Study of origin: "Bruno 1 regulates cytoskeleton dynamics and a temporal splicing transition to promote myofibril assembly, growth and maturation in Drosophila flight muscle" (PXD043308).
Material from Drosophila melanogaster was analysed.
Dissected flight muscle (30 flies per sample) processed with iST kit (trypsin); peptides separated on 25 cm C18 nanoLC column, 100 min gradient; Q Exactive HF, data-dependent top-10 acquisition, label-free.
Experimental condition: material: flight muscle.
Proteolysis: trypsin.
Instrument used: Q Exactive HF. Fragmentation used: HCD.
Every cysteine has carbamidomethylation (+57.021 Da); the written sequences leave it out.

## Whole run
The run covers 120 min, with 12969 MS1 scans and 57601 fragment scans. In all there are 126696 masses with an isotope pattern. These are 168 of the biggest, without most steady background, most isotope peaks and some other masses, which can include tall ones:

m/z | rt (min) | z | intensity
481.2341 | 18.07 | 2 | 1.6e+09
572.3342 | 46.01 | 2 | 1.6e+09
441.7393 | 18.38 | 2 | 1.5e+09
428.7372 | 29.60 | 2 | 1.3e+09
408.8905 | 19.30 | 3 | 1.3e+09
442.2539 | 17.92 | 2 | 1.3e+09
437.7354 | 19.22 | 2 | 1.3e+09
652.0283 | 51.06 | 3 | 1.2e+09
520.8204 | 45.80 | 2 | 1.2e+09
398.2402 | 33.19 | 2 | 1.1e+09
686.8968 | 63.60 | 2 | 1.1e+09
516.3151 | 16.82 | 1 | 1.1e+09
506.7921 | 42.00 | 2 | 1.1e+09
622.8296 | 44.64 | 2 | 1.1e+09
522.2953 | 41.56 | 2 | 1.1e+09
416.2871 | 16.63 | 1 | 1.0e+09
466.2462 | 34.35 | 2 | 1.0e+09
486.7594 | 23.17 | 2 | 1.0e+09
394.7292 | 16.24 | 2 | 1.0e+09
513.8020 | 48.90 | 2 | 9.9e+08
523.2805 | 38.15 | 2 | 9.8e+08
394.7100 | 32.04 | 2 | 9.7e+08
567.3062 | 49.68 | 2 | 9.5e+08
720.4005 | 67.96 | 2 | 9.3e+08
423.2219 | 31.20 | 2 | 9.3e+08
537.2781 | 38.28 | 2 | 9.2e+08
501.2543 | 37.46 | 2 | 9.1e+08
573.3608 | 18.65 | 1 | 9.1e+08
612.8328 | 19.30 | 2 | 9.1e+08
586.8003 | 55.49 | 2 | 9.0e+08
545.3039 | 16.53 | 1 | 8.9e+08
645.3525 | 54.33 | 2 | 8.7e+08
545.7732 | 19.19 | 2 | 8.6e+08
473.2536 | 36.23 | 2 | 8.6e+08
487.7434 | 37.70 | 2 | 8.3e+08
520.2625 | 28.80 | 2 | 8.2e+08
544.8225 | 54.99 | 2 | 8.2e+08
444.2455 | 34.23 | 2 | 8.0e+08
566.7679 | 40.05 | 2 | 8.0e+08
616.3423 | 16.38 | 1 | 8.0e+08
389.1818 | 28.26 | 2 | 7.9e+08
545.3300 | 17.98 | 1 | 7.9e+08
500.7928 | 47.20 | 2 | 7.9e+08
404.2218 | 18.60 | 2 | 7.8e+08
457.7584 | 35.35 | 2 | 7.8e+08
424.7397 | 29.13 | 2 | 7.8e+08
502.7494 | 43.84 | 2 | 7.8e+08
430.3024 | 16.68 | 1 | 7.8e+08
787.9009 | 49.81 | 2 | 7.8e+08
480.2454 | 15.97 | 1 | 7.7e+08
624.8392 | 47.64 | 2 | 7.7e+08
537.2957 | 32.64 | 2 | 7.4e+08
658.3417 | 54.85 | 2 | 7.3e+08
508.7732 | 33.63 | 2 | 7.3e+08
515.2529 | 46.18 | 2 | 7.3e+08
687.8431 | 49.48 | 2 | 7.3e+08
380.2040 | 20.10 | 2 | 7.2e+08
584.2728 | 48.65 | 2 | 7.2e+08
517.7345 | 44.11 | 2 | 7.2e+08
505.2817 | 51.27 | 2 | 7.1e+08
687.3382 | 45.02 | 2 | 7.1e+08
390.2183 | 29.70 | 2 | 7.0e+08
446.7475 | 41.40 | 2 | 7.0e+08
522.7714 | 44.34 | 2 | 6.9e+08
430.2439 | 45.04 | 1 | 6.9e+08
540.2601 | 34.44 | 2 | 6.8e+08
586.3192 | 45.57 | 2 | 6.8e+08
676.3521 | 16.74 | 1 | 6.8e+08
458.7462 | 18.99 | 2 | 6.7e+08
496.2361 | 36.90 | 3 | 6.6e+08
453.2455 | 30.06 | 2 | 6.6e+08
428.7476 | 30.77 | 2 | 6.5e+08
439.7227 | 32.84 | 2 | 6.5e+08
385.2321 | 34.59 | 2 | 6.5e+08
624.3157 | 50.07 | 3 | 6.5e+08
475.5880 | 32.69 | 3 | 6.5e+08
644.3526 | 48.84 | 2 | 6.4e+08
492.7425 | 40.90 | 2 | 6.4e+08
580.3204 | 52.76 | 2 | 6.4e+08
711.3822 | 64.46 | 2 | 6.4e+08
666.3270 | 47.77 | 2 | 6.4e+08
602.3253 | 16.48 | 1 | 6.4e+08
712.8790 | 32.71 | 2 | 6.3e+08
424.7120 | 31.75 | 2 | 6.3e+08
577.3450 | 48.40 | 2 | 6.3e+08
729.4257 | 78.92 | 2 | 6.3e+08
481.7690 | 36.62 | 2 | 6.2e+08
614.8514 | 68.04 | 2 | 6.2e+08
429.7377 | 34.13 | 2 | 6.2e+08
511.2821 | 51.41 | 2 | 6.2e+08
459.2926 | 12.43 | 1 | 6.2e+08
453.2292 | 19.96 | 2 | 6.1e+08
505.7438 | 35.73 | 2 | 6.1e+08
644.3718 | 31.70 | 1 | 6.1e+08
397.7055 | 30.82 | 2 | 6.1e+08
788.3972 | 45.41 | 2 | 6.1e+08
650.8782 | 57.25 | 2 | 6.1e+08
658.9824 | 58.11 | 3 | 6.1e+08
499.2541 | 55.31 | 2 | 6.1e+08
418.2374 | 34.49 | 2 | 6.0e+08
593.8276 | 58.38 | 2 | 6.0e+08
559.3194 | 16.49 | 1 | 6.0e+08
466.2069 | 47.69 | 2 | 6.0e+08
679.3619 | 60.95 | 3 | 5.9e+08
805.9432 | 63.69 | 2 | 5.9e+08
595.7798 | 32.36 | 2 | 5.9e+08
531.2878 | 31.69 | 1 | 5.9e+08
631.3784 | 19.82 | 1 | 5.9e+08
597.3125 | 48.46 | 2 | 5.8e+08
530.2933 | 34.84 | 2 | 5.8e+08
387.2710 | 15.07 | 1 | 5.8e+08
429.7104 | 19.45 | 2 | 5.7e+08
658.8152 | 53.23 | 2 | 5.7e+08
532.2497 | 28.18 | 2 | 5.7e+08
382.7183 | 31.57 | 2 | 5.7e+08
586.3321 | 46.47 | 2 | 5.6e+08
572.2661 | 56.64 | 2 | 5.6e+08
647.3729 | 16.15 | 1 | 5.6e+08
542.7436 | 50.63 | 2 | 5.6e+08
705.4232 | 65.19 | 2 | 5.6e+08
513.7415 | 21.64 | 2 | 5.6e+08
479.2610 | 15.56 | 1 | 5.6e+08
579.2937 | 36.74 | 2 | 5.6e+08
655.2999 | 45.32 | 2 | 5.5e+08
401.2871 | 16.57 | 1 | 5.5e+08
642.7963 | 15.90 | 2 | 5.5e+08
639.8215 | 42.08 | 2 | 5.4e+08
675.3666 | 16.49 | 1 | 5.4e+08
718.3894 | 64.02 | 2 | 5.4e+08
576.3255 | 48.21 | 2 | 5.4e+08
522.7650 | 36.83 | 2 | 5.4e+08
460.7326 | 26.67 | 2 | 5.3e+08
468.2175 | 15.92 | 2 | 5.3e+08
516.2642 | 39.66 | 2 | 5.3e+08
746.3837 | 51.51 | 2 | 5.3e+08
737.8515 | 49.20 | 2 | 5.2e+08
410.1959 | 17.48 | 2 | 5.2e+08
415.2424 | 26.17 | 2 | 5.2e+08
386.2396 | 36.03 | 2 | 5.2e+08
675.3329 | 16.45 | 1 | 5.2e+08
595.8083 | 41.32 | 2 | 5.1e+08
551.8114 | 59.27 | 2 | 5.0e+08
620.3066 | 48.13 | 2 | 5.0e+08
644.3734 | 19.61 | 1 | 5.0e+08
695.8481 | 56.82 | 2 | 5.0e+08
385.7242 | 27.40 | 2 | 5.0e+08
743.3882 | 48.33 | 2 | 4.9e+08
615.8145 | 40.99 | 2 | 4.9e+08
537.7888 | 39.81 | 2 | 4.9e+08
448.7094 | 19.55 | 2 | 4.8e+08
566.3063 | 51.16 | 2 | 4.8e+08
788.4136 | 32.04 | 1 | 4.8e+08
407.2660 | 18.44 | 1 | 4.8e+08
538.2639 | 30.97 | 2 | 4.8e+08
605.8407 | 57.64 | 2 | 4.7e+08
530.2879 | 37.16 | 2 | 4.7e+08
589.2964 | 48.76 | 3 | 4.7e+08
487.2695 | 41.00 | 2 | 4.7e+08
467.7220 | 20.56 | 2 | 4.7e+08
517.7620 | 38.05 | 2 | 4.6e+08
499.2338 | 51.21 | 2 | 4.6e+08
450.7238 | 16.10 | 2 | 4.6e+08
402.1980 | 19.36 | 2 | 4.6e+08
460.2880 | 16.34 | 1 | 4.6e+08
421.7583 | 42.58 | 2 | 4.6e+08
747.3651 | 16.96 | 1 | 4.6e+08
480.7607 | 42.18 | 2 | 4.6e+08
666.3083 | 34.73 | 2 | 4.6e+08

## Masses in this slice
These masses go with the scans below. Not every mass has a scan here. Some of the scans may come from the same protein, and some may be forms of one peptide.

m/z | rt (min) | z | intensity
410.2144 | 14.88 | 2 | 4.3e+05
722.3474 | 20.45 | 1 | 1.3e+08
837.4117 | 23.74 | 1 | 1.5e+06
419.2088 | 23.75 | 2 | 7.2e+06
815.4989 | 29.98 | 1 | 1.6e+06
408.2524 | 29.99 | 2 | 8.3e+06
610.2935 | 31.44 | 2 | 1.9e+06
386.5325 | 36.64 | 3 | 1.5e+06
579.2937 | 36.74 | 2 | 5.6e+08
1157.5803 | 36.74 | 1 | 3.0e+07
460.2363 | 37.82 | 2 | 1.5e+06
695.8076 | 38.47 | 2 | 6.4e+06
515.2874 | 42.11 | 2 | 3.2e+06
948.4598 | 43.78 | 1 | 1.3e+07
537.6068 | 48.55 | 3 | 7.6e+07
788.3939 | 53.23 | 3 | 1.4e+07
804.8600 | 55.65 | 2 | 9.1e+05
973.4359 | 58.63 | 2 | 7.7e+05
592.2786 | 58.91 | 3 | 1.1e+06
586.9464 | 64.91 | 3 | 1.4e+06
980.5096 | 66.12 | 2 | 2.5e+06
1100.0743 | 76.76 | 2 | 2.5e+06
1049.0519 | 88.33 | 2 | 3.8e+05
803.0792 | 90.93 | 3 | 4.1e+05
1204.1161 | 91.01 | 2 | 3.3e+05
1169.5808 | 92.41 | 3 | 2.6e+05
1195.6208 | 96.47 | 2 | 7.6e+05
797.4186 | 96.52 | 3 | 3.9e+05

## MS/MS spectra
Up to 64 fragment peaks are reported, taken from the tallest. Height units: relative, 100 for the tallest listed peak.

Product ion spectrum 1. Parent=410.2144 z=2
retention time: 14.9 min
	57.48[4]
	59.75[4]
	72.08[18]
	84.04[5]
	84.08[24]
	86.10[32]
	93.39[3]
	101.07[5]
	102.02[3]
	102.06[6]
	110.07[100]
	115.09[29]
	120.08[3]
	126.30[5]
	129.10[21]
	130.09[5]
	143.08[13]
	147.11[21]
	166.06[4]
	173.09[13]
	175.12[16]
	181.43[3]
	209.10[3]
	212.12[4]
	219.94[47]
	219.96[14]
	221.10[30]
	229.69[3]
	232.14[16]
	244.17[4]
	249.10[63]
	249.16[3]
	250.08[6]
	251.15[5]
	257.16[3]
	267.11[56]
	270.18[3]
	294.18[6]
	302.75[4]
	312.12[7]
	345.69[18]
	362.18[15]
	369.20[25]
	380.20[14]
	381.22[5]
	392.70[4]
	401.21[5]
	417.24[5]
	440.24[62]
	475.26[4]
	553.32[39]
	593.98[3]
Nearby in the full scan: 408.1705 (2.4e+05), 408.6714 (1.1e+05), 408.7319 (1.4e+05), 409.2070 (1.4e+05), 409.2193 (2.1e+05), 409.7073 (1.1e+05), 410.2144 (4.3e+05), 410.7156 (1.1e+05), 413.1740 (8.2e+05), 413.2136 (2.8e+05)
Labelled peaks: 175.12 [y1 +R]; 232.14 [y2 +G]; 369.20 [y3 +H]; 440.24 [y4 +A]; 553.32 [y5 +L]; 345.69 [y6++ +H]; 267.11 [b2 +EH]; 380.20 [b3 +L]; 249.10 [b2-H2O]; 362.18 [b3-H2O]; 102.06 [a1]; 209.10 [internal AH]; 251.15 [internal HL]; 84.04 [imm E-H2O]; 86.10 [imm L/I]; 110.07 [imm H]
Leading candidate: EHLAHGR
Match confidence: very high, 99%

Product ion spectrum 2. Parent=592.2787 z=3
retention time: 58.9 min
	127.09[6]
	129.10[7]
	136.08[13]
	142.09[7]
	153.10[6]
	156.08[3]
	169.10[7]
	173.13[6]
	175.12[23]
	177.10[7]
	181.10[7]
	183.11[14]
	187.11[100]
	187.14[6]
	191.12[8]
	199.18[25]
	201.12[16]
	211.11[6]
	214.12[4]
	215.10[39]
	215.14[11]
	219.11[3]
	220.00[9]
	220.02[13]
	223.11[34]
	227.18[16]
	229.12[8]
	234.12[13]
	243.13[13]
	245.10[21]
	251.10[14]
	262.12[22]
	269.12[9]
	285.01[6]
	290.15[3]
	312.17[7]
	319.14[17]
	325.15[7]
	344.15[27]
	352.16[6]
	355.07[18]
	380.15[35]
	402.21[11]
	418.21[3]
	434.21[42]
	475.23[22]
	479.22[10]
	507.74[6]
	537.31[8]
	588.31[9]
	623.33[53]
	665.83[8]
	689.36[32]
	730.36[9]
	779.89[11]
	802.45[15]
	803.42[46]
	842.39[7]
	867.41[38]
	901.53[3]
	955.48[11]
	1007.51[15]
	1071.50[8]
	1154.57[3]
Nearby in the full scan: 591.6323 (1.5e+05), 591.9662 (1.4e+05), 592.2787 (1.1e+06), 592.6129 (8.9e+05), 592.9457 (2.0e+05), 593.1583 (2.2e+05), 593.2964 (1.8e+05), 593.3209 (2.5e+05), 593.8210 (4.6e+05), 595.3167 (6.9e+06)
Labelled peaks: 175.12 [y1 +R]; 290.15 [y2 +D]; 623.33 [y5 +PHV]; 312.17 [y5++]; 867.41 [y7 +PM(ox)]; 434.21 [y7++]; 507.74 [y8++ +F]; 1071.50 [y9 +G]; 215.10 [b2 +DV]; 344.15 [b3 +E]; 803.42 [y7-CH4SO]; 402.21 [y7-CH4SO++]; 1007.51 [y9-CH4SO]; 1154.57 [y10-CH4SO]; 187.11 [a2]; 319.14 [internal NFG]; 352.16 [internal HVD]; 418.21 [internal VNFG]
Leading candidate: DVEVNFGFPM(ox)PHVDR
Match confidence: very high, 99%

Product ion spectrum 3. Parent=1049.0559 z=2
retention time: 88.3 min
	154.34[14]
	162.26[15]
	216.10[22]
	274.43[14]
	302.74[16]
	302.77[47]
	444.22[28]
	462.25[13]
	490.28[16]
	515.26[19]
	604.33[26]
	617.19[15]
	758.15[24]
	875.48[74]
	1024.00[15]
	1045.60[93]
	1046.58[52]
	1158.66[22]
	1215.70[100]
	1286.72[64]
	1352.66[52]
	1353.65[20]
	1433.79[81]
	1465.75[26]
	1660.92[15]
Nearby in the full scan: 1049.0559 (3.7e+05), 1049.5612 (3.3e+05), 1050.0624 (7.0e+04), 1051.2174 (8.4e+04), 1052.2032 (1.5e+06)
Labelled peaks: 490.28 [y4]; 604.33 [y5 +N]; 875.48 [y8 +GTL]; 1045.60 [y10 +GL]; 1158.66 [y11 +L]; 1215.70 [y12 +G]; 1286.72 [y13 +A]; 1433.79 [y14 +F]; 1660.92 [y17 +GGL]
Leading candidate: MASFGGLFAGLGLGTLNELTK
Match confidence: high, 90%

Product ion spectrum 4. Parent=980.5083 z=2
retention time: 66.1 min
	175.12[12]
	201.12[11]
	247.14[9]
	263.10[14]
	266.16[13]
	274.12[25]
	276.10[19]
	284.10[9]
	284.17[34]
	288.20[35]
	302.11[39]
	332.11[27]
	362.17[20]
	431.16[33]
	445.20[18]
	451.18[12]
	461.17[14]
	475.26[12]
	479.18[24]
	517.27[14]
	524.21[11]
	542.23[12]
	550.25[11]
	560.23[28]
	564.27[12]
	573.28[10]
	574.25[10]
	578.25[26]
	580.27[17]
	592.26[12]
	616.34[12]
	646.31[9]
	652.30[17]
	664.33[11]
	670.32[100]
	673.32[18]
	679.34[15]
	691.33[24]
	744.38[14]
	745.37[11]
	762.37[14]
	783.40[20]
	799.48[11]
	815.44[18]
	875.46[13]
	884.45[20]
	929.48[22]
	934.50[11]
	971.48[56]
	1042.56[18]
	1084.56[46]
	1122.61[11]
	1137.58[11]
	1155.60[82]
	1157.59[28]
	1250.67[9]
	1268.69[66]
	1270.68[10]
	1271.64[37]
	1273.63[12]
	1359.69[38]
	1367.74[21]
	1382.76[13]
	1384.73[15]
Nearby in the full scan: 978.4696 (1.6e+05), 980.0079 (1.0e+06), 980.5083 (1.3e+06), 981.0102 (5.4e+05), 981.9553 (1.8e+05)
Labelled peaks: 284.17 [y2 +HK]; 670.32 [y6]; 783.40 [y7 +L]; 884.45 [y8 +T]; 971.48 [y9 +S]; 1084.56 [y10 +L]; 1155.60 [y11 +A]; 1268.69 [y12 +I]; 1367.74 [y13 +V]; 201.12 [b2 +IS]; 445.20 [b4 +ED]; 592.26 [b5 +F]; 691.33 [b6 +V]; 875.46 [b8 +IA]; 266.16 [y2-H2O]; 652.30 [y6-H2O]; 1137.58 [y11-H2O]; 1250.67 [y12-H2O]; 574.25 [b5-H2O]; 673.32 [b6-H2O]; 564.27 [a5]; 247.14 [internal FV]; 263.10 [internal DF]; 332.11 [internal SED]; 362.17 [internal DFV]; 475.26 [internal DFVI]; 479.18 [internal SEDF]; 524.21 [internal PSSDH]
Leading candidate: ISEDFVIALSTLPSSDHK as its M+1 isotope
Match confidence: very high, 99%

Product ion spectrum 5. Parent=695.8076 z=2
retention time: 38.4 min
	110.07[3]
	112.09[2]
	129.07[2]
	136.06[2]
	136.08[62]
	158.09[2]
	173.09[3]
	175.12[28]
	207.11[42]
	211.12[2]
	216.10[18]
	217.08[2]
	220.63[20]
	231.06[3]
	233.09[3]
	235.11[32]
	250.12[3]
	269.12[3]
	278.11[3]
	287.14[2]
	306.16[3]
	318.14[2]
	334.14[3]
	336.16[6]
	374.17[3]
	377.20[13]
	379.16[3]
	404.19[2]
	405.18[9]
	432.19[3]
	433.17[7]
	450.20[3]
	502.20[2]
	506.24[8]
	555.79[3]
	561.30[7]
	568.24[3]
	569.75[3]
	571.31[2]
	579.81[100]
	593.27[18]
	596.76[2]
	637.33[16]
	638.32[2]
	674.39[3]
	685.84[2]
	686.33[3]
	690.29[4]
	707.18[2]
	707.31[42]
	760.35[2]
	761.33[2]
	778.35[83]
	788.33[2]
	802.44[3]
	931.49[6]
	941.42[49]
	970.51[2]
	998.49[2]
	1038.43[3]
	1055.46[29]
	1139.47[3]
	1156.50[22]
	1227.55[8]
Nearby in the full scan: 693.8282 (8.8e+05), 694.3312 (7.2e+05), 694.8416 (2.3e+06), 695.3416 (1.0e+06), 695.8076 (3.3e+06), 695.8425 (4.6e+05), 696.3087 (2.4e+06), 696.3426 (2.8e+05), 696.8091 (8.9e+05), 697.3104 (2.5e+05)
Labelled peaks: 175.12 [y1 +R]; 306.16 [y2 +M]; 377.20 [y3 +A]; 506.24 [y4 +E]; 593.27 [y5 +S]; 707.31 [y6 +N]; 778.35 [y7 +A]; 941.42 [y8 +Y]; 1055.46 [y9 +N]; 1156.50 [y10 +T]; 1227.55 [y11 +A]; 235.11 [b2 +YA]; 336.16 [b3 +T]; 450.20 [b4 +N]; 158.09 [y1-NH3]; 690.29 [y6-NH3]; 760.35 [y7-H2O]; 761.33 [y7-NH3]; 1038.43 [y9-NH3]; 1139.47 [y10-NH3]; 569.75 [y10-H2O++]; 318.14 [b3-H2O]; 432.19 [b4-H2O]; 433.17 [b4-NH3]; 207.11 [a2]; 173.09 [internal AT]; 216.10 [internal TN]; 217.08 [internal SE]; 250.12 [internal NY-CO]; 269.12 [internal ATN-H2O]; 278.11 [internal NY]; 287.14 [internal ATN]; 379.16 [internal TNY]; 112.09 [imm R-NH3]; 136.08 [imm Y]
Leading candidate: YATNYANSEAMR
Match confidence: very high, 99%
Likely co-fragmented peptide: DDAREQLGISER, 2+, precursor 694.84. Ions: 231.06 [b2]; 561.30 [y5]; 802.44 [y7]; 931.49 [y8]; 998.49 [b9]

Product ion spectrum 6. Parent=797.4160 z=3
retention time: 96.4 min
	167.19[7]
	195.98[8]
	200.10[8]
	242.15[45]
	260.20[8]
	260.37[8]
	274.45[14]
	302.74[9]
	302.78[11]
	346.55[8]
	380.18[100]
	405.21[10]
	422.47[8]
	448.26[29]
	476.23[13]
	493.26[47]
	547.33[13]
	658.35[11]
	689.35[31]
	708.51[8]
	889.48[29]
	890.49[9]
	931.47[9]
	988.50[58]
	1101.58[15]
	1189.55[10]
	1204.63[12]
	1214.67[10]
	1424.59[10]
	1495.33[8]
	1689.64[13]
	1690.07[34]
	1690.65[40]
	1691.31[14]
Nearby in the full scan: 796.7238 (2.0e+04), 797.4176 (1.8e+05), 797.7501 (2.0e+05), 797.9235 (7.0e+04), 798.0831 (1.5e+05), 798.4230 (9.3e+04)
Labelled peaks: 260.20 [y2 +LK]; 448.26 [y4 +GM]; 547.33 [y5 +V]; 889.48 [y8 +DNL]; 1204.63 [y11 +SDI]; 242.15 [b2 +IQ]; 405.21 [b3 +Y]; 658.35 [b6 +PGV]; 493.26 [y9-NH3++]
Leading candidate: IQYPGVAQSIESDIDNLVGMLK
Match confidence: high, 90%

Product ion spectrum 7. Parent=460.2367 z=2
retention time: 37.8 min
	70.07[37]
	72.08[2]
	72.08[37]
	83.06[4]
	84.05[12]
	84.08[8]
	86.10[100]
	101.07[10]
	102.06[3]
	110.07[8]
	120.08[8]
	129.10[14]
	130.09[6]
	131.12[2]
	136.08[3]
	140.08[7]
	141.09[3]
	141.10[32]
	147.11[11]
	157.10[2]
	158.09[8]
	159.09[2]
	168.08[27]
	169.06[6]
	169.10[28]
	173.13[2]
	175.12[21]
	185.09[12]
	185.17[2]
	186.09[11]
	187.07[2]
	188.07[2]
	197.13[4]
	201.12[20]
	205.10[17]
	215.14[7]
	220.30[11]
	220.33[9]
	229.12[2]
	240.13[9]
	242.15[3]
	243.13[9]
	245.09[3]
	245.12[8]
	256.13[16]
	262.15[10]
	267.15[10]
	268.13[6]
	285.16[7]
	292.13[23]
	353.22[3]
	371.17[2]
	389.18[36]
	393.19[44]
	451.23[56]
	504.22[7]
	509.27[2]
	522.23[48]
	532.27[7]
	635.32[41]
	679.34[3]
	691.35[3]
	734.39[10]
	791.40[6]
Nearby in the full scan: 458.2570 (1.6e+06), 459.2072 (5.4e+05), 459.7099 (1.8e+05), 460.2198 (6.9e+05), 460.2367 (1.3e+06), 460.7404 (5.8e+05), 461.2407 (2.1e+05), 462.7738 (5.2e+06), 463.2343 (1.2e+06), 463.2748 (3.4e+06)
Labelled peaks: 175.12 [y1 +R]; 262.15 [y2 +S]; 393.19 [y3 +M]; 522.23 [y4 +E]; 635.32 [y5 +L]; 734.39 [y6 +V]; 791.40 [y7 +G]; 186.09 [b2 +QG]; 285.16 [b3 +V]; 245.12 [y2-NH3]; 504.22 [y4-H2O]; 168.08 [b2-H2O]; 169.06 [b2-NH3]; 267.15 [b3-H2O]; 268.13 [b3-NH3]; 509.27 [b5-H2O]; 101.07 [a1]; 158.09 [a2]; 451.23 [p-H2O++]; 129.10 [internal GV-CO]; 157.10 [internal GV]; 215.14 [internal LE-CO]; 243.13 [internal LE]; 72.08 [imm V]; 84.05 [imm E-H2O]; 86.10 [imm L/I]; 102.06 [imm E]
Leading candidate: QGVLEMSR
Match confidence: very high, 99%

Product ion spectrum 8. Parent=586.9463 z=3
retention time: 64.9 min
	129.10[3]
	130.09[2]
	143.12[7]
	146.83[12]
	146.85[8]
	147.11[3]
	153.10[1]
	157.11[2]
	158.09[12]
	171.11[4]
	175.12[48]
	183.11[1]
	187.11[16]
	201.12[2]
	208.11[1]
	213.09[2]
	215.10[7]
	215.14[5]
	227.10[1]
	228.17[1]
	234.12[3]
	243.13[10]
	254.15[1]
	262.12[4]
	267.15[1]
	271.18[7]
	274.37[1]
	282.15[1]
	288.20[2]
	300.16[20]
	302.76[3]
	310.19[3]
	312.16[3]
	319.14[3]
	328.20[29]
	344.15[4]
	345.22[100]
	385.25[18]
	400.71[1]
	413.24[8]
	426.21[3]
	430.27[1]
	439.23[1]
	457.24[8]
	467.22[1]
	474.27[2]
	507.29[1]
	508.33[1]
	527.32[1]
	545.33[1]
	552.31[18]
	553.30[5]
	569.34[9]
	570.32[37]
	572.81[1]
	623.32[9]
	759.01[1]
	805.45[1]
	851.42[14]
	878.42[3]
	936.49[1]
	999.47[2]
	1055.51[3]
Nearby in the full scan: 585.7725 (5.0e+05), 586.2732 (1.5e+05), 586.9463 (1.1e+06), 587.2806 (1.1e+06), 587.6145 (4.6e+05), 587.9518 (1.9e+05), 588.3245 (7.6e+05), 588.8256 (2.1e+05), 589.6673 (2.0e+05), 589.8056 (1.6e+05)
Against scan 2, the neutral mass is about 16.00 Da lighter. The peaks in common include scan 2's b2, b3, y1, y5 and y5++. Shifted by that mass, divided by the ion's charge: scan 2's y7 to 851.42, y7++ to 426.21, y9 to 1055.51.
Labelled peaks: 175.12 [y1 +R]; 623.32 [y5]; 312.16 [y5++]; 851.42 [y7 +PM]; 426.21 [y7++]; 1055.51 [y9 +GF]; 215.10 [b2 +DV]; 344.15 [b3 +E]; 157.11 [y1-H2O]; 158.09 [y1-NH3]; 187.11 [a2]; 319.14 [internal NFG]
Leading candidate: DVEVNFGFPMPHVDR
Match confidence: high, 90%

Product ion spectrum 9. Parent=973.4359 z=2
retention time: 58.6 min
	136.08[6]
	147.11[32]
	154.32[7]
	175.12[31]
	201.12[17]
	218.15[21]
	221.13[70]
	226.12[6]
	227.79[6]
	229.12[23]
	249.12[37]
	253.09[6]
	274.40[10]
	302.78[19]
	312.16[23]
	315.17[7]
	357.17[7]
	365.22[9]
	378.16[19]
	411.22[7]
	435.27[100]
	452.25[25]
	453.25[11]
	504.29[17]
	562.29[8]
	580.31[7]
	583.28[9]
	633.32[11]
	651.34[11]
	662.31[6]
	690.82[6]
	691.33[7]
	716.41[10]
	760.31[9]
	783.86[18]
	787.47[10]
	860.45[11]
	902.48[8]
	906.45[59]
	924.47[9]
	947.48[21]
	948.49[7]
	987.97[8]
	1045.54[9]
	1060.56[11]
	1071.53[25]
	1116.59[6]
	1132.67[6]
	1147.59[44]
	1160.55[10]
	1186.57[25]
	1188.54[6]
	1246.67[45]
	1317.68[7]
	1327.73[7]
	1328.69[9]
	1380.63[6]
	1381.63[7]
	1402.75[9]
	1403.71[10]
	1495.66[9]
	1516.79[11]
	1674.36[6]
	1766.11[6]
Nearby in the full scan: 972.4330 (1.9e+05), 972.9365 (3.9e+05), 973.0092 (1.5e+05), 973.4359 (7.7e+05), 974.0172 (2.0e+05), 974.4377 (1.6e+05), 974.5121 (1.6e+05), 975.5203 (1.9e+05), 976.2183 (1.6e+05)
Labelled peaks: nothing assigned
Leading candidate: unidentified

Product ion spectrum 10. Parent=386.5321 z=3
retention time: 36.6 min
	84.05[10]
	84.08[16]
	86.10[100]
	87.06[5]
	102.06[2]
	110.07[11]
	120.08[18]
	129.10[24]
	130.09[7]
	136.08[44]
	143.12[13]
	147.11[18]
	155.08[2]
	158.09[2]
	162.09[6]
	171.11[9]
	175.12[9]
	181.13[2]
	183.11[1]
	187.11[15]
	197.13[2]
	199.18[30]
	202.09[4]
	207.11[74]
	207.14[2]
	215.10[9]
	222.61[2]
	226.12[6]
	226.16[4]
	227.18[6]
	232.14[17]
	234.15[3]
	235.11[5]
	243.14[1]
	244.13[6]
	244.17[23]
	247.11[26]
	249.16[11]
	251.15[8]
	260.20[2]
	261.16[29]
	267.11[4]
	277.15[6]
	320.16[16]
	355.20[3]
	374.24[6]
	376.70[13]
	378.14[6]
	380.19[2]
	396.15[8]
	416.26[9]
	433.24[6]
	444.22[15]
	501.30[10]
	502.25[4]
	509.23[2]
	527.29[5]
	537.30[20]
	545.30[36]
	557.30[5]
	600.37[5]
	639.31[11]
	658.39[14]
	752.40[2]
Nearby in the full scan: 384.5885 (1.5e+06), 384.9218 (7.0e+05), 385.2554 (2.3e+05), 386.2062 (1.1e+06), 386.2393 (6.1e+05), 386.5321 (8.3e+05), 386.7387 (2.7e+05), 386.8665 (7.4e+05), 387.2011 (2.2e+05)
Labelled peaks: 147.11 [y1 +K]; 244.17 [y2 +P]; 187.11 [y3++ +E]; 502.25 [y4 +E]; 639.31 [y5 +H]; 320.16 [y5++]; 752.40 [y6 +L]; 376.70 [y6++]; 433.24 [y7++ +L]; 129.10 [y1-H2O]; 130.09 [y1-NH3]; 226.16 [y2-H2O]; 355.20 [y3-H2O]; 102.06 [a1]; 378.14 [internal HEE-H2O]; 380.19 [internal LHE]; 396.15 [internal HEE]; 509.23 [internal LHEE]; 527.29 [internal YLLH]; 84.05 [imm E-H2O]; 84.08 [imm K-NH3]; 86.10 [imm L/I]; 110.07 [imm H]; 136.08 [imm Y]
Leading candidate: EYLLHEEPK
Match confidence: very high, 99%

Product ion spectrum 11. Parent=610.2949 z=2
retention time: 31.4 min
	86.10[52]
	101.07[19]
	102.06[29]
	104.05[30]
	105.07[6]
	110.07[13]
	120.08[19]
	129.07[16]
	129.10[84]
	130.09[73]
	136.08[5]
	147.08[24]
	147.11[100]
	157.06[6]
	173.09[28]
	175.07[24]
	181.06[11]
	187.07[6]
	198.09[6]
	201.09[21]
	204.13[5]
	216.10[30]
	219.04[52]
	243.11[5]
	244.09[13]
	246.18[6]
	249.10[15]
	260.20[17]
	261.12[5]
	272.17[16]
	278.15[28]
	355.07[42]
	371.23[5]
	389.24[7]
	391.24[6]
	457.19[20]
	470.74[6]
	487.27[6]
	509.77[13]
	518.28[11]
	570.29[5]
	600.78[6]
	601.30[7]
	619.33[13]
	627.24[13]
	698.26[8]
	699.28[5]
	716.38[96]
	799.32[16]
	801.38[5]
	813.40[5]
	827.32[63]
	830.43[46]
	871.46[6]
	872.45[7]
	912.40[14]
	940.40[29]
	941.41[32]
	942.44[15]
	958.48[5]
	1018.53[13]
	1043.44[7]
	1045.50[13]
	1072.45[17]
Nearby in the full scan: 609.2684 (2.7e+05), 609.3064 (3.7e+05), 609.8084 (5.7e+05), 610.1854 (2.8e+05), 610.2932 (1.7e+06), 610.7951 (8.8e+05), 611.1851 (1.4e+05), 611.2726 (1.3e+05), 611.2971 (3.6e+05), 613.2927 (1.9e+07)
Labelled peaks: 147.11 [y1 +K]; 260.20 [y2 +L]; 389.24 [y3 +E]; 518.28 [y4 +E]; 619.33 [y5 +T]; 716.38 [y6 +P]; 830.43 [y7 +N]; 958.48 [y8 +Q]; 175.07 [b2 +SS]; 129.10 [y1-H2O]; 130.09 [y1-NH3]; 371.23 [y3-H2O]; 813.40 [y7-NH3]; 470.74 [y8-H2O++]; 157.06 [b2-H2O]; 244.09 [b3-H2O]; 147.08 [a2]; 457.19 [internal PTEE]; 86.10 [imm L/I]; 101.07 [imm Q]; 102.06 [imm E]
Leading candidate: SSSQNPTEELK
Match confidence: very high, 99%

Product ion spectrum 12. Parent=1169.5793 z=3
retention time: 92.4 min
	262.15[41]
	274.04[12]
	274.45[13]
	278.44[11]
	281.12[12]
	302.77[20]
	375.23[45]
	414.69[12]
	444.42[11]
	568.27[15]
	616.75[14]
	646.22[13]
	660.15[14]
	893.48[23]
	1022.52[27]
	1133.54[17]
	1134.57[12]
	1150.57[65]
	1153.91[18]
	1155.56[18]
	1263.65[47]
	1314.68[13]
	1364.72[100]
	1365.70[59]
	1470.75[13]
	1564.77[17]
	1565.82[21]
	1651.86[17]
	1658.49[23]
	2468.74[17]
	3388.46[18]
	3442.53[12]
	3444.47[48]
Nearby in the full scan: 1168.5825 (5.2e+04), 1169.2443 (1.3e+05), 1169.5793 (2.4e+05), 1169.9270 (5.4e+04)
Labelled peaks: 262.15 [y2 +SR]; 375.23 [y3 +L]; 893.48 [y7]; 1022.52 [y8 +E]; 1150.57 [y9 +Q]; 1263.65 [y10 +L]; 1364.72 [y11 +T]; 1651.86 [y14 +SSI]; 1133.54 [y9-NH3]; 568.27 [b6-H2O]
Leading candidate: STPTAQNPASWDAANLDISSITLQEFEEILSR as its M+2 isotope
Match confidence: moderate, 80%

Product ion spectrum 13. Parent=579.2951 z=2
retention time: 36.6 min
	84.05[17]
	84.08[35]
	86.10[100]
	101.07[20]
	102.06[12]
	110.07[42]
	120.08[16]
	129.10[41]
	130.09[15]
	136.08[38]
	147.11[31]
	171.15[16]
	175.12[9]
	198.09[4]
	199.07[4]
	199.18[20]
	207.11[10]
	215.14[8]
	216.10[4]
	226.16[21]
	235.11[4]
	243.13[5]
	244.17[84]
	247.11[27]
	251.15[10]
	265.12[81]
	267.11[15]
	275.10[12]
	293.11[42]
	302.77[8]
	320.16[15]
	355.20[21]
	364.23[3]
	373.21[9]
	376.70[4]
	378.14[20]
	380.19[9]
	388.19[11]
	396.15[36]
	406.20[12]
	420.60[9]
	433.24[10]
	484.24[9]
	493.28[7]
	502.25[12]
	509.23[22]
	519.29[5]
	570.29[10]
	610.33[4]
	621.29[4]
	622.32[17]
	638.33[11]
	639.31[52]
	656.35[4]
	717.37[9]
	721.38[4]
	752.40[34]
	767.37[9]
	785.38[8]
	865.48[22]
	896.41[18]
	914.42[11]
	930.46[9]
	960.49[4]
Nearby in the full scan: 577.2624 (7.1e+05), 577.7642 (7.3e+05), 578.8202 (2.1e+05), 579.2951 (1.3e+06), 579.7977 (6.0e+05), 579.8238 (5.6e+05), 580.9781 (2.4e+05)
The same neutral mass as scan 10, in a different charge state and at about the same time. Recurring here: scan 10's y1, y2, y4, y5, y5++, y6, y6++ and y7++.
Labelled peaks: 147.11 [y1 +K]; 244.17 [y2 +P]; 373.21 [y3 +E]; 502.25 [y4 +E]; 639.31 [y5 +H]; 320.16 [y5++]; 752.40 [y6 +L]; 376.70 [y6++]; 865.48 [y7 +L]; 433.24 [y7++]; 293.11 [b2 +EY]; 406.20 [b3 +L]; 656.35 [b5 +LH]; 785.38 [b6 +E]; 914.42 [b7 +E]; 129.10 [y1-H2O]; 130.09 [y1-NH3]; 226.16 [y2-H2O]; 355.20 [y3-H2O]; 484.24 [y4-H2O]; 275.10 [b2-H2O]; 388.19 [b3-H2O]; 638.33 [b5-H2O]; 767.37 [b6-H2O]; 896.41 [b7-H2O]; 102.06 [a1]; 265.12 [a2]; 570.29 [p-H2O++]; 251.15 [internal LH]; 267.11 [internal HE]; 364.23 [internal LLH]; 378.14 [internal HEE-H2O]; 380.19 [internal LHE]; 396.15 [internal HEE]; 493.28 [internal LLHE]; 509.23 [internal LHEE]; 84.05 [imm E-H2O]; 84.08 [imm K-NH3]; 86.10 [imm L/I]; 110.07 [imm H]; 136.08 [imm Y]
Leading candidate: EYLLHEEPK
Match confidence: very high, 99%

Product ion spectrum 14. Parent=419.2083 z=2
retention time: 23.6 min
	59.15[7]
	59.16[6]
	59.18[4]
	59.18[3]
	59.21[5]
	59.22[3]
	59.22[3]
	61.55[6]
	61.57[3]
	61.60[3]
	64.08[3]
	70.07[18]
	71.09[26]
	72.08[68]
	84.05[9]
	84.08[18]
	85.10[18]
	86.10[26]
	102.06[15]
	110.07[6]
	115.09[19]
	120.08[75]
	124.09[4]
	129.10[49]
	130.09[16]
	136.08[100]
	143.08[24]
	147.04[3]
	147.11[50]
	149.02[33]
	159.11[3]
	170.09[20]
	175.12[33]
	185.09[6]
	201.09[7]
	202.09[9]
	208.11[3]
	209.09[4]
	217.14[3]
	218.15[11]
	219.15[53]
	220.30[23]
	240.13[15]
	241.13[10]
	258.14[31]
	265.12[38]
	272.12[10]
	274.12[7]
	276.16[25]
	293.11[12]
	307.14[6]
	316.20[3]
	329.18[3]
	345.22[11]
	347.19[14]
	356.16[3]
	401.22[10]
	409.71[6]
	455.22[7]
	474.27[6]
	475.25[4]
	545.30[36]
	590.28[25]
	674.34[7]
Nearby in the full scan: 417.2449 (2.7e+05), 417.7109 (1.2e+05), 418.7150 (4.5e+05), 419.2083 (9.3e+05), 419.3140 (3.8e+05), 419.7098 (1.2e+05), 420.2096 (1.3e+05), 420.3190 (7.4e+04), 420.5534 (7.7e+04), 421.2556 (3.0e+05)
Labelled peaks: 175.12 [y1 +R]; 345.22 [y3 +AV]; 474.27 [y4 +E]; 545.30 [y5 +A]; 674.34 [y6 +E]; 293.11 [b2 +YE]; 265.12 [a2]; 272.12 [internal AEA]; 72.08 [imm V]; 84.05 [imm E-H2O]; 102.06 [imm E]; 136.08 [imm Y]
Leading candidate: YEAEAVR
Match confidence: high, 95%

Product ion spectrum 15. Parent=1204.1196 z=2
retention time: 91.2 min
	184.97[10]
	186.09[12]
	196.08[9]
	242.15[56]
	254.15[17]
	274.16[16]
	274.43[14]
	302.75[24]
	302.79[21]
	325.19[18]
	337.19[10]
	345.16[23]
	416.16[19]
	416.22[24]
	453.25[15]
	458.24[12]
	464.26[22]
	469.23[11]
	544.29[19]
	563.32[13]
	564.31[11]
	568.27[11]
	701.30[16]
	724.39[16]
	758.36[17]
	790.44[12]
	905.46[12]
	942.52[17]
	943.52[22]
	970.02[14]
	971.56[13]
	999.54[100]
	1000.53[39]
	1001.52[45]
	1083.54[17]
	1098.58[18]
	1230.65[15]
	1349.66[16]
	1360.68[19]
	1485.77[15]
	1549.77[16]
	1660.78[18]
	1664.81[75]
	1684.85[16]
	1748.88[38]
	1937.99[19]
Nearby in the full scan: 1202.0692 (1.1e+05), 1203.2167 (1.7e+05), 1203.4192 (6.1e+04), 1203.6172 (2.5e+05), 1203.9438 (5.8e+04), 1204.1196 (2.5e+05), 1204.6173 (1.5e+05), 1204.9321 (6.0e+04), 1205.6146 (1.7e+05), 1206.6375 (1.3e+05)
Labelled peaks: 464.26 [y4]; 563.32 [y5 +V]; 790.44 [y7 +NL]; 905.46 [y8 +D]; 1349.66 [y12]; 1549.77 [y14 +SI]; 1748.88 [y16 +AQ]; 1001.52 [y19++ +PGV]; 242.15 [b2 +IQ]; 1000.53 [y9-H2O]; 254.15 [internal PGV]; 325.19 [internal PGVA]; 453.25 [internal PGVAQ]
Leading candidate: IQYPGVAQSIESDIDNLVGM(ox)LK as its M+1 isotope
Match confidence: high, 90%

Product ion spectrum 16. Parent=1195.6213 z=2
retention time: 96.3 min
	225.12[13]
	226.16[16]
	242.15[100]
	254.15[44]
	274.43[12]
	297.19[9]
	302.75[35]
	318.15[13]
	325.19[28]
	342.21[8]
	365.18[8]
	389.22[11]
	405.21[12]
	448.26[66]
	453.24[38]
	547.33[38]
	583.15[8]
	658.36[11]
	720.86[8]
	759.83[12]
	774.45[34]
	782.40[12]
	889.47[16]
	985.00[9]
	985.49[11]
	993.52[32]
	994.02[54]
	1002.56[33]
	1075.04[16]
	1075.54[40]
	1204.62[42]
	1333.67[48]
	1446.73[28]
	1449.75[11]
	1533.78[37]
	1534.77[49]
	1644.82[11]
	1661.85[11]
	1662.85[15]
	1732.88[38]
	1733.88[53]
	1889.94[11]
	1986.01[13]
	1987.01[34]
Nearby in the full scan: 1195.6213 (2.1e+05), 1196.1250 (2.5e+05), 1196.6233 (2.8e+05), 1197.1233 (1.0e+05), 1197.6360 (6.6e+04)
The same neutral mass as scan 6, in a different charge state and at about the same time. Recurring here: scan 6's b2, b3, b6, y4, y5, y8 and y11.
Labelled peaks: 448.26 [y4]; 547.33 [y5 +V]; 774.45 [y7 +NL]; 889.47 [y8 +D]; 1002.56 [y9 +I]; 1204.62 [y11 +SD]; 1333.67 [y12 +E]; 1446.73 [y13 +I]; 1533.78 [y14 +S]; 1661.85 [y15 +Q]; 1732.88 [y16 +A]; 1986.01 [y19 +PGV]; 993.52 [y19++]; 1075.04 [y20++ +Y]; 242.15 [b2 +IQ]; 405.21 [b3 +Y]; 658.36 [b6 +PGV]; 1644.82 [y15-NH3]; 985.00 [y19-NH3++]; 225.12 [b2-NH3]; 254.15 [internal PGV]; 318.15 [internal YPG]; 325.19 [internal PGVA]; 453.24 [internal PGVAQ]; 994.02 [y19++ M+1]; 1534.77 [y14 M+1]; 1662.85 [y15 M+1]; 1733.88 [y16 M+1]
Leading candidate: IQYPGVAQSIESDIDNLVGMLK
Match confidence: very high, 99%

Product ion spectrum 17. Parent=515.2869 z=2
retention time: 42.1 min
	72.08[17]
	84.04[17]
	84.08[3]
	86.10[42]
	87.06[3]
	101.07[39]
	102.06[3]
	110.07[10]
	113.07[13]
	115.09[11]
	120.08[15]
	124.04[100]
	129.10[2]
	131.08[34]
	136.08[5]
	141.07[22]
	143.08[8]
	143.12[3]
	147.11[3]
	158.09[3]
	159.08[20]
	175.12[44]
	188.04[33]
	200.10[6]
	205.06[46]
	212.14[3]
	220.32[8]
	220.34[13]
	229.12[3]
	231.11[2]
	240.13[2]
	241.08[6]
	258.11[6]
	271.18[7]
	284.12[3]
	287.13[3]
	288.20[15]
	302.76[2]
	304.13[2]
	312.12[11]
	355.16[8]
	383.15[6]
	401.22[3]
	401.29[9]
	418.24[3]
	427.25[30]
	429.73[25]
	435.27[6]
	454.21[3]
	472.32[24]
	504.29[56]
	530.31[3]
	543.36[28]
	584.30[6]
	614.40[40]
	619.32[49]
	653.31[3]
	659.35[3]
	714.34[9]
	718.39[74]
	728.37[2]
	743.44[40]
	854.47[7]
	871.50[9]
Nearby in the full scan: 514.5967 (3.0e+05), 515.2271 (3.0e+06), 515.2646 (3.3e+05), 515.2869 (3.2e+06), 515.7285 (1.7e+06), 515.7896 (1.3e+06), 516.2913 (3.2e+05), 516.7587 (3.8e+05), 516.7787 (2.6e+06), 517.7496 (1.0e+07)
Labelled peaks: 175.12 [y1 +R]; 288.20 [y2 +L]; 401.29 [y3 +L]; 472.32 [y4 +A]; 543.36 [y5 +A]; 614.40 [y6 +A]; 743.44 [y7 +E]; 871.50 [y8 +Q]; 159.08 [b2 +SA]; 287.13 [b3 +Q]; 158.09 [y1-NH3]; 271.18 [y2-NH3]; 854.47 [y8-NH3]; 427.25 [y8-H2O++]; 141.07 [b2-H2O]; 131.08 [a2]; 84.04 [imm E-H2O]; 86.10 [imm L/I]; 101.07 [imm Q]; 102.06 [imm E]
Leading candidate: SAQEAAALLR
Match confidence: very high, 99%

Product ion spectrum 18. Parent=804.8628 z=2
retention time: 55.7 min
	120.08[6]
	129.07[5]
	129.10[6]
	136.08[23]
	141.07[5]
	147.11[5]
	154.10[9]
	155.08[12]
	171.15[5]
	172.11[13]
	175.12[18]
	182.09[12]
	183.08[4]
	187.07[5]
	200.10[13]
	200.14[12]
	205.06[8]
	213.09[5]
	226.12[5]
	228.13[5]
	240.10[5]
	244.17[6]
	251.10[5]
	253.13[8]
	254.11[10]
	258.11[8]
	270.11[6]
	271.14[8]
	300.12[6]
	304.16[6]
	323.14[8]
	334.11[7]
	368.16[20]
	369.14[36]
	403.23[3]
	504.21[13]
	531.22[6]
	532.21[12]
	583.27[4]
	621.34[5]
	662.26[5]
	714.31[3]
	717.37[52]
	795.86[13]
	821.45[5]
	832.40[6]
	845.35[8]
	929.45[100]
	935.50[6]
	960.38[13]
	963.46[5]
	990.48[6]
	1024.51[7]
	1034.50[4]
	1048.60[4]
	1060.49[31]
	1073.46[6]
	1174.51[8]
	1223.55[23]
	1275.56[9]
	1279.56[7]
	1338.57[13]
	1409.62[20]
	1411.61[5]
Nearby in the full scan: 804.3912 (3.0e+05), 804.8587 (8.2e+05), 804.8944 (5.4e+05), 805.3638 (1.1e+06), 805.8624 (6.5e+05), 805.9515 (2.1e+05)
Labelled peaks: 175.12 [y1 +R]; 304.16 [y2 +E]; 403.23 [y3 +V]; 717.37 [y5 +WQ]; 832.40 [y6 +D]; 929.45 [y7 +P]; 1060.49 [y8 +M]; 1223.55 [y9 +Y]; 1338.57 [y10 +D]; 1409.62 [y11 +A]; 200.10 [b2 +QA]; 271.14 [b3 +A]; 182.09 [b2-H2O]; 183.08 [b2-NH3]; 253.13 [b3-H2O]; 254.11 [b3-NH3]; 368.16 [b4-H2O]; 369.14 [b4-NH3]; 531.22 [b5-H2O]; 532.21 [b5-NH3]; 662.26 [b6-H2O]; 172.11 [a2]; 795.86 [p-H2O++]; 187.07 [internal AD]; 200.14 [internal QV-CO]; 213.09 [internal PD]; 228.13 [internal QV]; 258.11 [internal AAD]; 136.08 [imm Y]
Leading candidate: QAADYMPDWQVER
Match confidence: very high, 99%
Likely co-fragmented peptide: M(ox)GETTIDMMYGGMR, 2+, precursor 804.83. Ions: 205.06 [b2]; 334.11 [b3]; 583.27 [y5]; 714.31 [y6]; 845.35 [y7]; 960.38 [y8]; 1073.46 [y9]; 1174.51 [y10]; 1275.56 [y11]

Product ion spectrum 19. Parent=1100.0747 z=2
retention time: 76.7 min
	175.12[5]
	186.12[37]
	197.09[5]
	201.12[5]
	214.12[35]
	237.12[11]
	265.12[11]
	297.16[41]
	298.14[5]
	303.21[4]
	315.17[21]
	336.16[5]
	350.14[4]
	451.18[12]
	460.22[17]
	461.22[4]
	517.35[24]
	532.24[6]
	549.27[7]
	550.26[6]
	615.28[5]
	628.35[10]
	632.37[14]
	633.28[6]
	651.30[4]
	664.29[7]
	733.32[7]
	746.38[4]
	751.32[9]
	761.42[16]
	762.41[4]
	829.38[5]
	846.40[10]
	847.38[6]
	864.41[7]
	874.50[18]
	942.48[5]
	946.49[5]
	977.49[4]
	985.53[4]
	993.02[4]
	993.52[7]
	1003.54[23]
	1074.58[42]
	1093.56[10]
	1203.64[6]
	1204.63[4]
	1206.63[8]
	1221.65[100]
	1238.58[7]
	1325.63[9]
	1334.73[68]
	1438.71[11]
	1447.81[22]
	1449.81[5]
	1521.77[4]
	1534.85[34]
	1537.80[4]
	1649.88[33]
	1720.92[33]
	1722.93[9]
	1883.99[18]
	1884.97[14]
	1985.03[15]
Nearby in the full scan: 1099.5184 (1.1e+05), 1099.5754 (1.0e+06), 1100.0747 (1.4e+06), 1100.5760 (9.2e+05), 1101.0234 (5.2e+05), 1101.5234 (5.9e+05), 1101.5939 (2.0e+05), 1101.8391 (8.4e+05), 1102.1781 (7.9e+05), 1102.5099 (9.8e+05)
Labelled peaks: 303.21 [y2 +RK]; 517.35 [y4 +TI]; 632.37 [y5 +D]; 761.42 [y6 +E]; 874.50 [y7 +I]; 1003.54 [y8 +E]; 1074.58 [y9 +A]; 1221.65 [y10 +F]; 1334.73 [y11 +I]; 1447.81 [y12 +L]; 1534.85 [y13 +S]; 1649.88 [y14 +D]; 1720.92 [y15 +A]; 1883.99 [y16 +Y]; 1985.03 [y17 +T]; 993.02 [y17++]; 214.12 [b2 +NV]; 315.17 [b3 +T]; 549.27 [b5 +YA]; 664.29 [b6 +D]; 751.32 [b7 +S]; 864.41 [b8 +L]; 977.49 [b9 +I]; 985.53 [y8-H2O]; 1203.64 [y10-H2O]; 1204.63 [y10-NH3]; 197.09 [b2-NH3]; 297.16 [b3-H2O]; 298.14 [b3-NH3]; 460.22 [b4-H2O]; 532.24 [b5-NH3]; 733.32 [b7-H2O]; 846.40 [b8-H2O]; 847.38 [b8-NH3]; 186.12 [a2]; 201.12 [internal VT]; 237.12 [internal TY-CO]; 265.12 [internal TY]; 336.16 [internal TYA]; 350.14 [internal YAD]; 451.18 [internal TYAD]; 993.52 [y17++ M+1]
Leading candidate: NVTYADSLIFAEIEDTIRK as its M+1 isotope
Match confidence: very high, 99%

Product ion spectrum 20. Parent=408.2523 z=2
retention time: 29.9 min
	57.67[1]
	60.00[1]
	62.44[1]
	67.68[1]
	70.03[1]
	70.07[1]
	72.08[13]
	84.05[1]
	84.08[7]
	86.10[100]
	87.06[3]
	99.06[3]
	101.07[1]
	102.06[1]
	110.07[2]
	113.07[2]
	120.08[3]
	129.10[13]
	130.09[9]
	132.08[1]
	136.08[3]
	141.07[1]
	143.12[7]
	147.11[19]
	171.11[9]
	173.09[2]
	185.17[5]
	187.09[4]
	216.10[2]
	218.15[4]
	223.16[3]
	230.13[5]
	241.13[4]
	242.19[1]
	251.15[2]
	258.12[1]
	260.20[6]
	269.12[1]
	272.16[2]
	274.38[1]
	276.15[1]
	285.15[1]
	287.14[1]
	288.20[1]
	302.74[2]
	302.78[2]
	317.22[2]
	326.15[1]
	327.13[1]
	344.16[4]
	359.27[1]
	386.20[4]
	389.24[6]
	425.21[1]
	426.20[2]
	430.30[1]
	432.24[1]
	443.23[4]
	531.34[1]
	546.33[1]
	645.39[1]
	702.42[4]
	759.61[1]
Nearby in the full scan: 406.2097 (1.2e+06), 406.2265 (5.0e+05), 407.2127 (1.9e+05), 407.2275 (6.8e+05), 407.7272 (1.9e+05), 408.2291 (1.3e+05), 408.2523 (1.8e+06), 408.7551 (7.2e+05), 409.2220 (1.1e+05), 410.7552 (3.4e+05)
Labelled peaks: 147.11 [y1 +K]; 260.20 [y2 +I]; 359.27 [y3 +V]; 430.30 [y4 +A]; 645.39 [y6 +NT]; 702.42 [y7 +G]; 171.11 [b2 +LG]; 285.15 [b3 +N]; 386.20 [b4 +T]; 129.10 [y1-H2O]; 130.09 [y1-NH3]; 242.19 [y2-H2O]; 143.12 [a2]; 173.09 [internal TA]; 216.10 [internal NT]; 269.12 [internal NTA-H2O]; 272.16 [internal TAV]; 287.14 [internal NTA]; 344.16 [internal GNTA]; 72.08 [imm V]; 84.08 [imm K-NH3]; 86.10 [imm L/I]; 87.06 [imm N]
Leading candidate: LGNTAVIK
Match confidence: very high, 99%

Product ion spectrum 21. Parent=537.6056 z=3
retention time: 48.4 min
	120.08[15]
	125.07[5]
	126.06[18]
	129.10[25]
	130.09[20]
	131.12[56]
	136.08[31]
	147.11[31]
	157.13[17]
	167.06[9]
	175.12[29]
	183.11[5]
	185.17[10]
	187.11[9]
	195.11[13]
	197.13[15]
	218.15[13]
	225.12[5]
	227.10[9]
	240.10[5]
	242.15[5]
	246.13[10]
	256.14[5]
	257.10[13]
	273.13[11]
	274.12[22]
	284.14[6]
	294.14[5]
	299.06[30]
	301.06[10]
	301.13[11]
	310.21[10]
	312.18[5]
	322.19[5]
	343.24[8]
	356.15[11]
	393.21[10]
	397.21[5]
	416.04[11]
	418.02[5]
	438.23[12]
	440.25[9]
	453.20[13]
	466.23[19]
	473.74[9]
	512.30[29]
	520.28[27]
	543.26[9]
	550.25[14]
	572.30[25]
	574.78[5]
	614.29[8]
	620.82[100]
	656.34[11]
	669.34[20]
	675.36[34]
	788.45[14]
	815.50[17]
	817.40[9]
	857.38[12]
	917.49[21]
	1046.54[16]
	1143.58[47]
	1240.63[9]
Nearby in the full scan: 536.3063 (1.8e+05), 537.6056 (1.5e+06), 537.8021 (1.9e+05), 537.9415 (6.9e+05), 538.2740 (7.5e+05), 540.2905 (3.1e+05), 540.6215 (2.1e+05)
Labelled peaks: 175.12 [y1 +R]; 312.18 [y2 +H]; 512.30 [y4 +SI]; 675.36 [y5 +Y]; 788.45 [y6 +I]; 917.49 [y7 +E]; 1046.54 [y8 +E]; 1143.58 [y9 +P]; 572.30 [y9++]; 1240.63 [y10 +P]; 620.82 [y10++]; 669.34 [y11++ +P]; 274.12 [b2 +LC]; 246.13 [a2]; 356.15 [internal PEE]; 550.25 [internal PPPEE]; 136.08 [imm Y]
Leading candidate: LCPPPEEIYSIHR
Match confidence: very high, 99%

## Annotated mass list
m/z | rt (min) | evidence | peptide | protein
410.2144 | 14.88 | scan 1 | EHLAHGR | Coq8
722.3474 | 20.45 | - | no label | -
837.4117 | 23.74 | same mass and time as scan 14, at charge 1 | YEAEAVR | Trans-1,2-dihydrobenzene-1,2-diol dehydrogenase (Q9VQB4)
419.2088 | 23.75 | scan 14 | YEAEAVR | Trans-1,2-dihydrobenzene-1,2-diol dehydrogenase (Q9VQB4)
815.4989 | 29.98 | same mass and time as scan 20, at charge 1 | LGNTAVIK | Trans-1,2-dihydrobenzene-1,2-diol dehydrogenase (Q9VQB4)
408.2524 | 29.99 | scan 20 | LGNTAVIK | Trans-1,2-dihydrobenzene-1,2-diol dehydrogenase (Q9VQB4)
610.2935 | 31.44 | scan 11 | SSSQNPTEELK | Coq8
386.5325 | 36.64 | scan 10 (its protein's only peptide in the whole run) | EYLLHEEPK | Uncharacterized protein, isoform C (A0A0B4KEI1) (rests on one peptide)
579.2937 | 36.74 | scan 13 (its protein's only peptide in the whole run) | EYLLHEEPK | Uncharacterized protein, isoform C (A0A0B4KEI1) (rests on one peptide)
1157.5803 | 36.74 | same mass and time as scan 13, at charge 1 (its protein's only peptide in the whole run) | EYLLHEEPK | Uncharacterized protein, isoform C (A0A0B4KEI1) (rests on one peptide)
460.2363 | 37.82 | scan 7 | QGVLEMSR | Coq8
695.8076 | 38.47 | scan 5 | YATNYANSEAMR | Trans-1,2-dihydrobenzene-1,2-diol dehydrogenase (Q9VQB4)
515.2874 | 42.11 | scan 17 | SAQEAAALLR | Coq8
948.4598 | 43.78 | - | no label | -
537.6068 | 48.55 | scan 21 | LCPPPEEIYSIHR | Coq8
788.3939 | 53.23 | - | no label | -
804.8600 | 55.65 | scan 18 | QAADYMPDWQVER | Coq8
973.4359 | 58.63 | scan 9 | no label | -
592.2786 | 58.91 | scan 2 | DVEVNFGFPM(ox)PHVDR | Trans-1,2-dihydrobenzene-1,2-diol dehydrogenase (Q9VQB4)
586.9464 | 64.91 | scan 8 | DVEVNFGFPMPHVDR | Trans-1,2-dihydrobenzene-1,2-diol dehydrogenase (Q9VQB4)
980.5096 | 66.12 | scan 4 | ISEDFVIALSTLPSSDHK as its M+1 isotope | Trans-1,2-dihydrobenzene-1,2-diol dehydrogenase (Q9VQB4)
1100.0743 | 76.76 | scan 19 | NVTYADSLIFAEIEDTIRK as its M+1 isotope | Trans-1,2-dihydrobenzene-1,2-diol dehydrogenase (Q9VQB4)
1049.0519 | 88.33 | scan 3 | MASFGGLFAGLGLGTLNELTK | Coq8
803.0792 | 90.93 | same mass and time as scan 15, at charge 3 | IQYPGVAQSIESDIDNLVGM(ox)LK as its M+1 isotope | Coq8
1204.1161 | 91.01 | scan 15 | IQYPGVAQSIESDIDNLVGM(ox)LK as its M+1 isotope | Coq8
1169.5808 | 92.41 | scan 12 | STPTAQNPASWDAANLDISSITLQEFEEILSR as its M+2 isotope (uncertain) | Coq8, if the peptide is right
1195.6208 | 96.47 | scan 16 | IQYPGVAQSIESDIDNLVGMLK | Coq8
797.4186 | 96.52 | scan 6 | IQYPGVAQSIESDIDNLVGMLK | Coq8

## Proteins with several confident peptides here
- Scans 1, 3, 6, 7, 11, 15, 16, 17, 18 and 21: 8 peptides of Coenzyme Q8 (Coq8, Q9VYI6). These scans cover residues 4-13, 25-31, 56-66, 237-257, 320-332, 377-398, 553-560 and 617-629 of its 661 residues. Scan 12 may belong here too.
- Scans 2, 4, 5, 8, 14, 19 and 20: 6 peptides of Trans-1,2-dihydrobenzene-1,2-diol dehydrogenase (Dmel\CG3609, Q9VQB4). These scans cover residues 15-32, 151-165, 235-242, 276-294 and 306-324 of its 335 residues.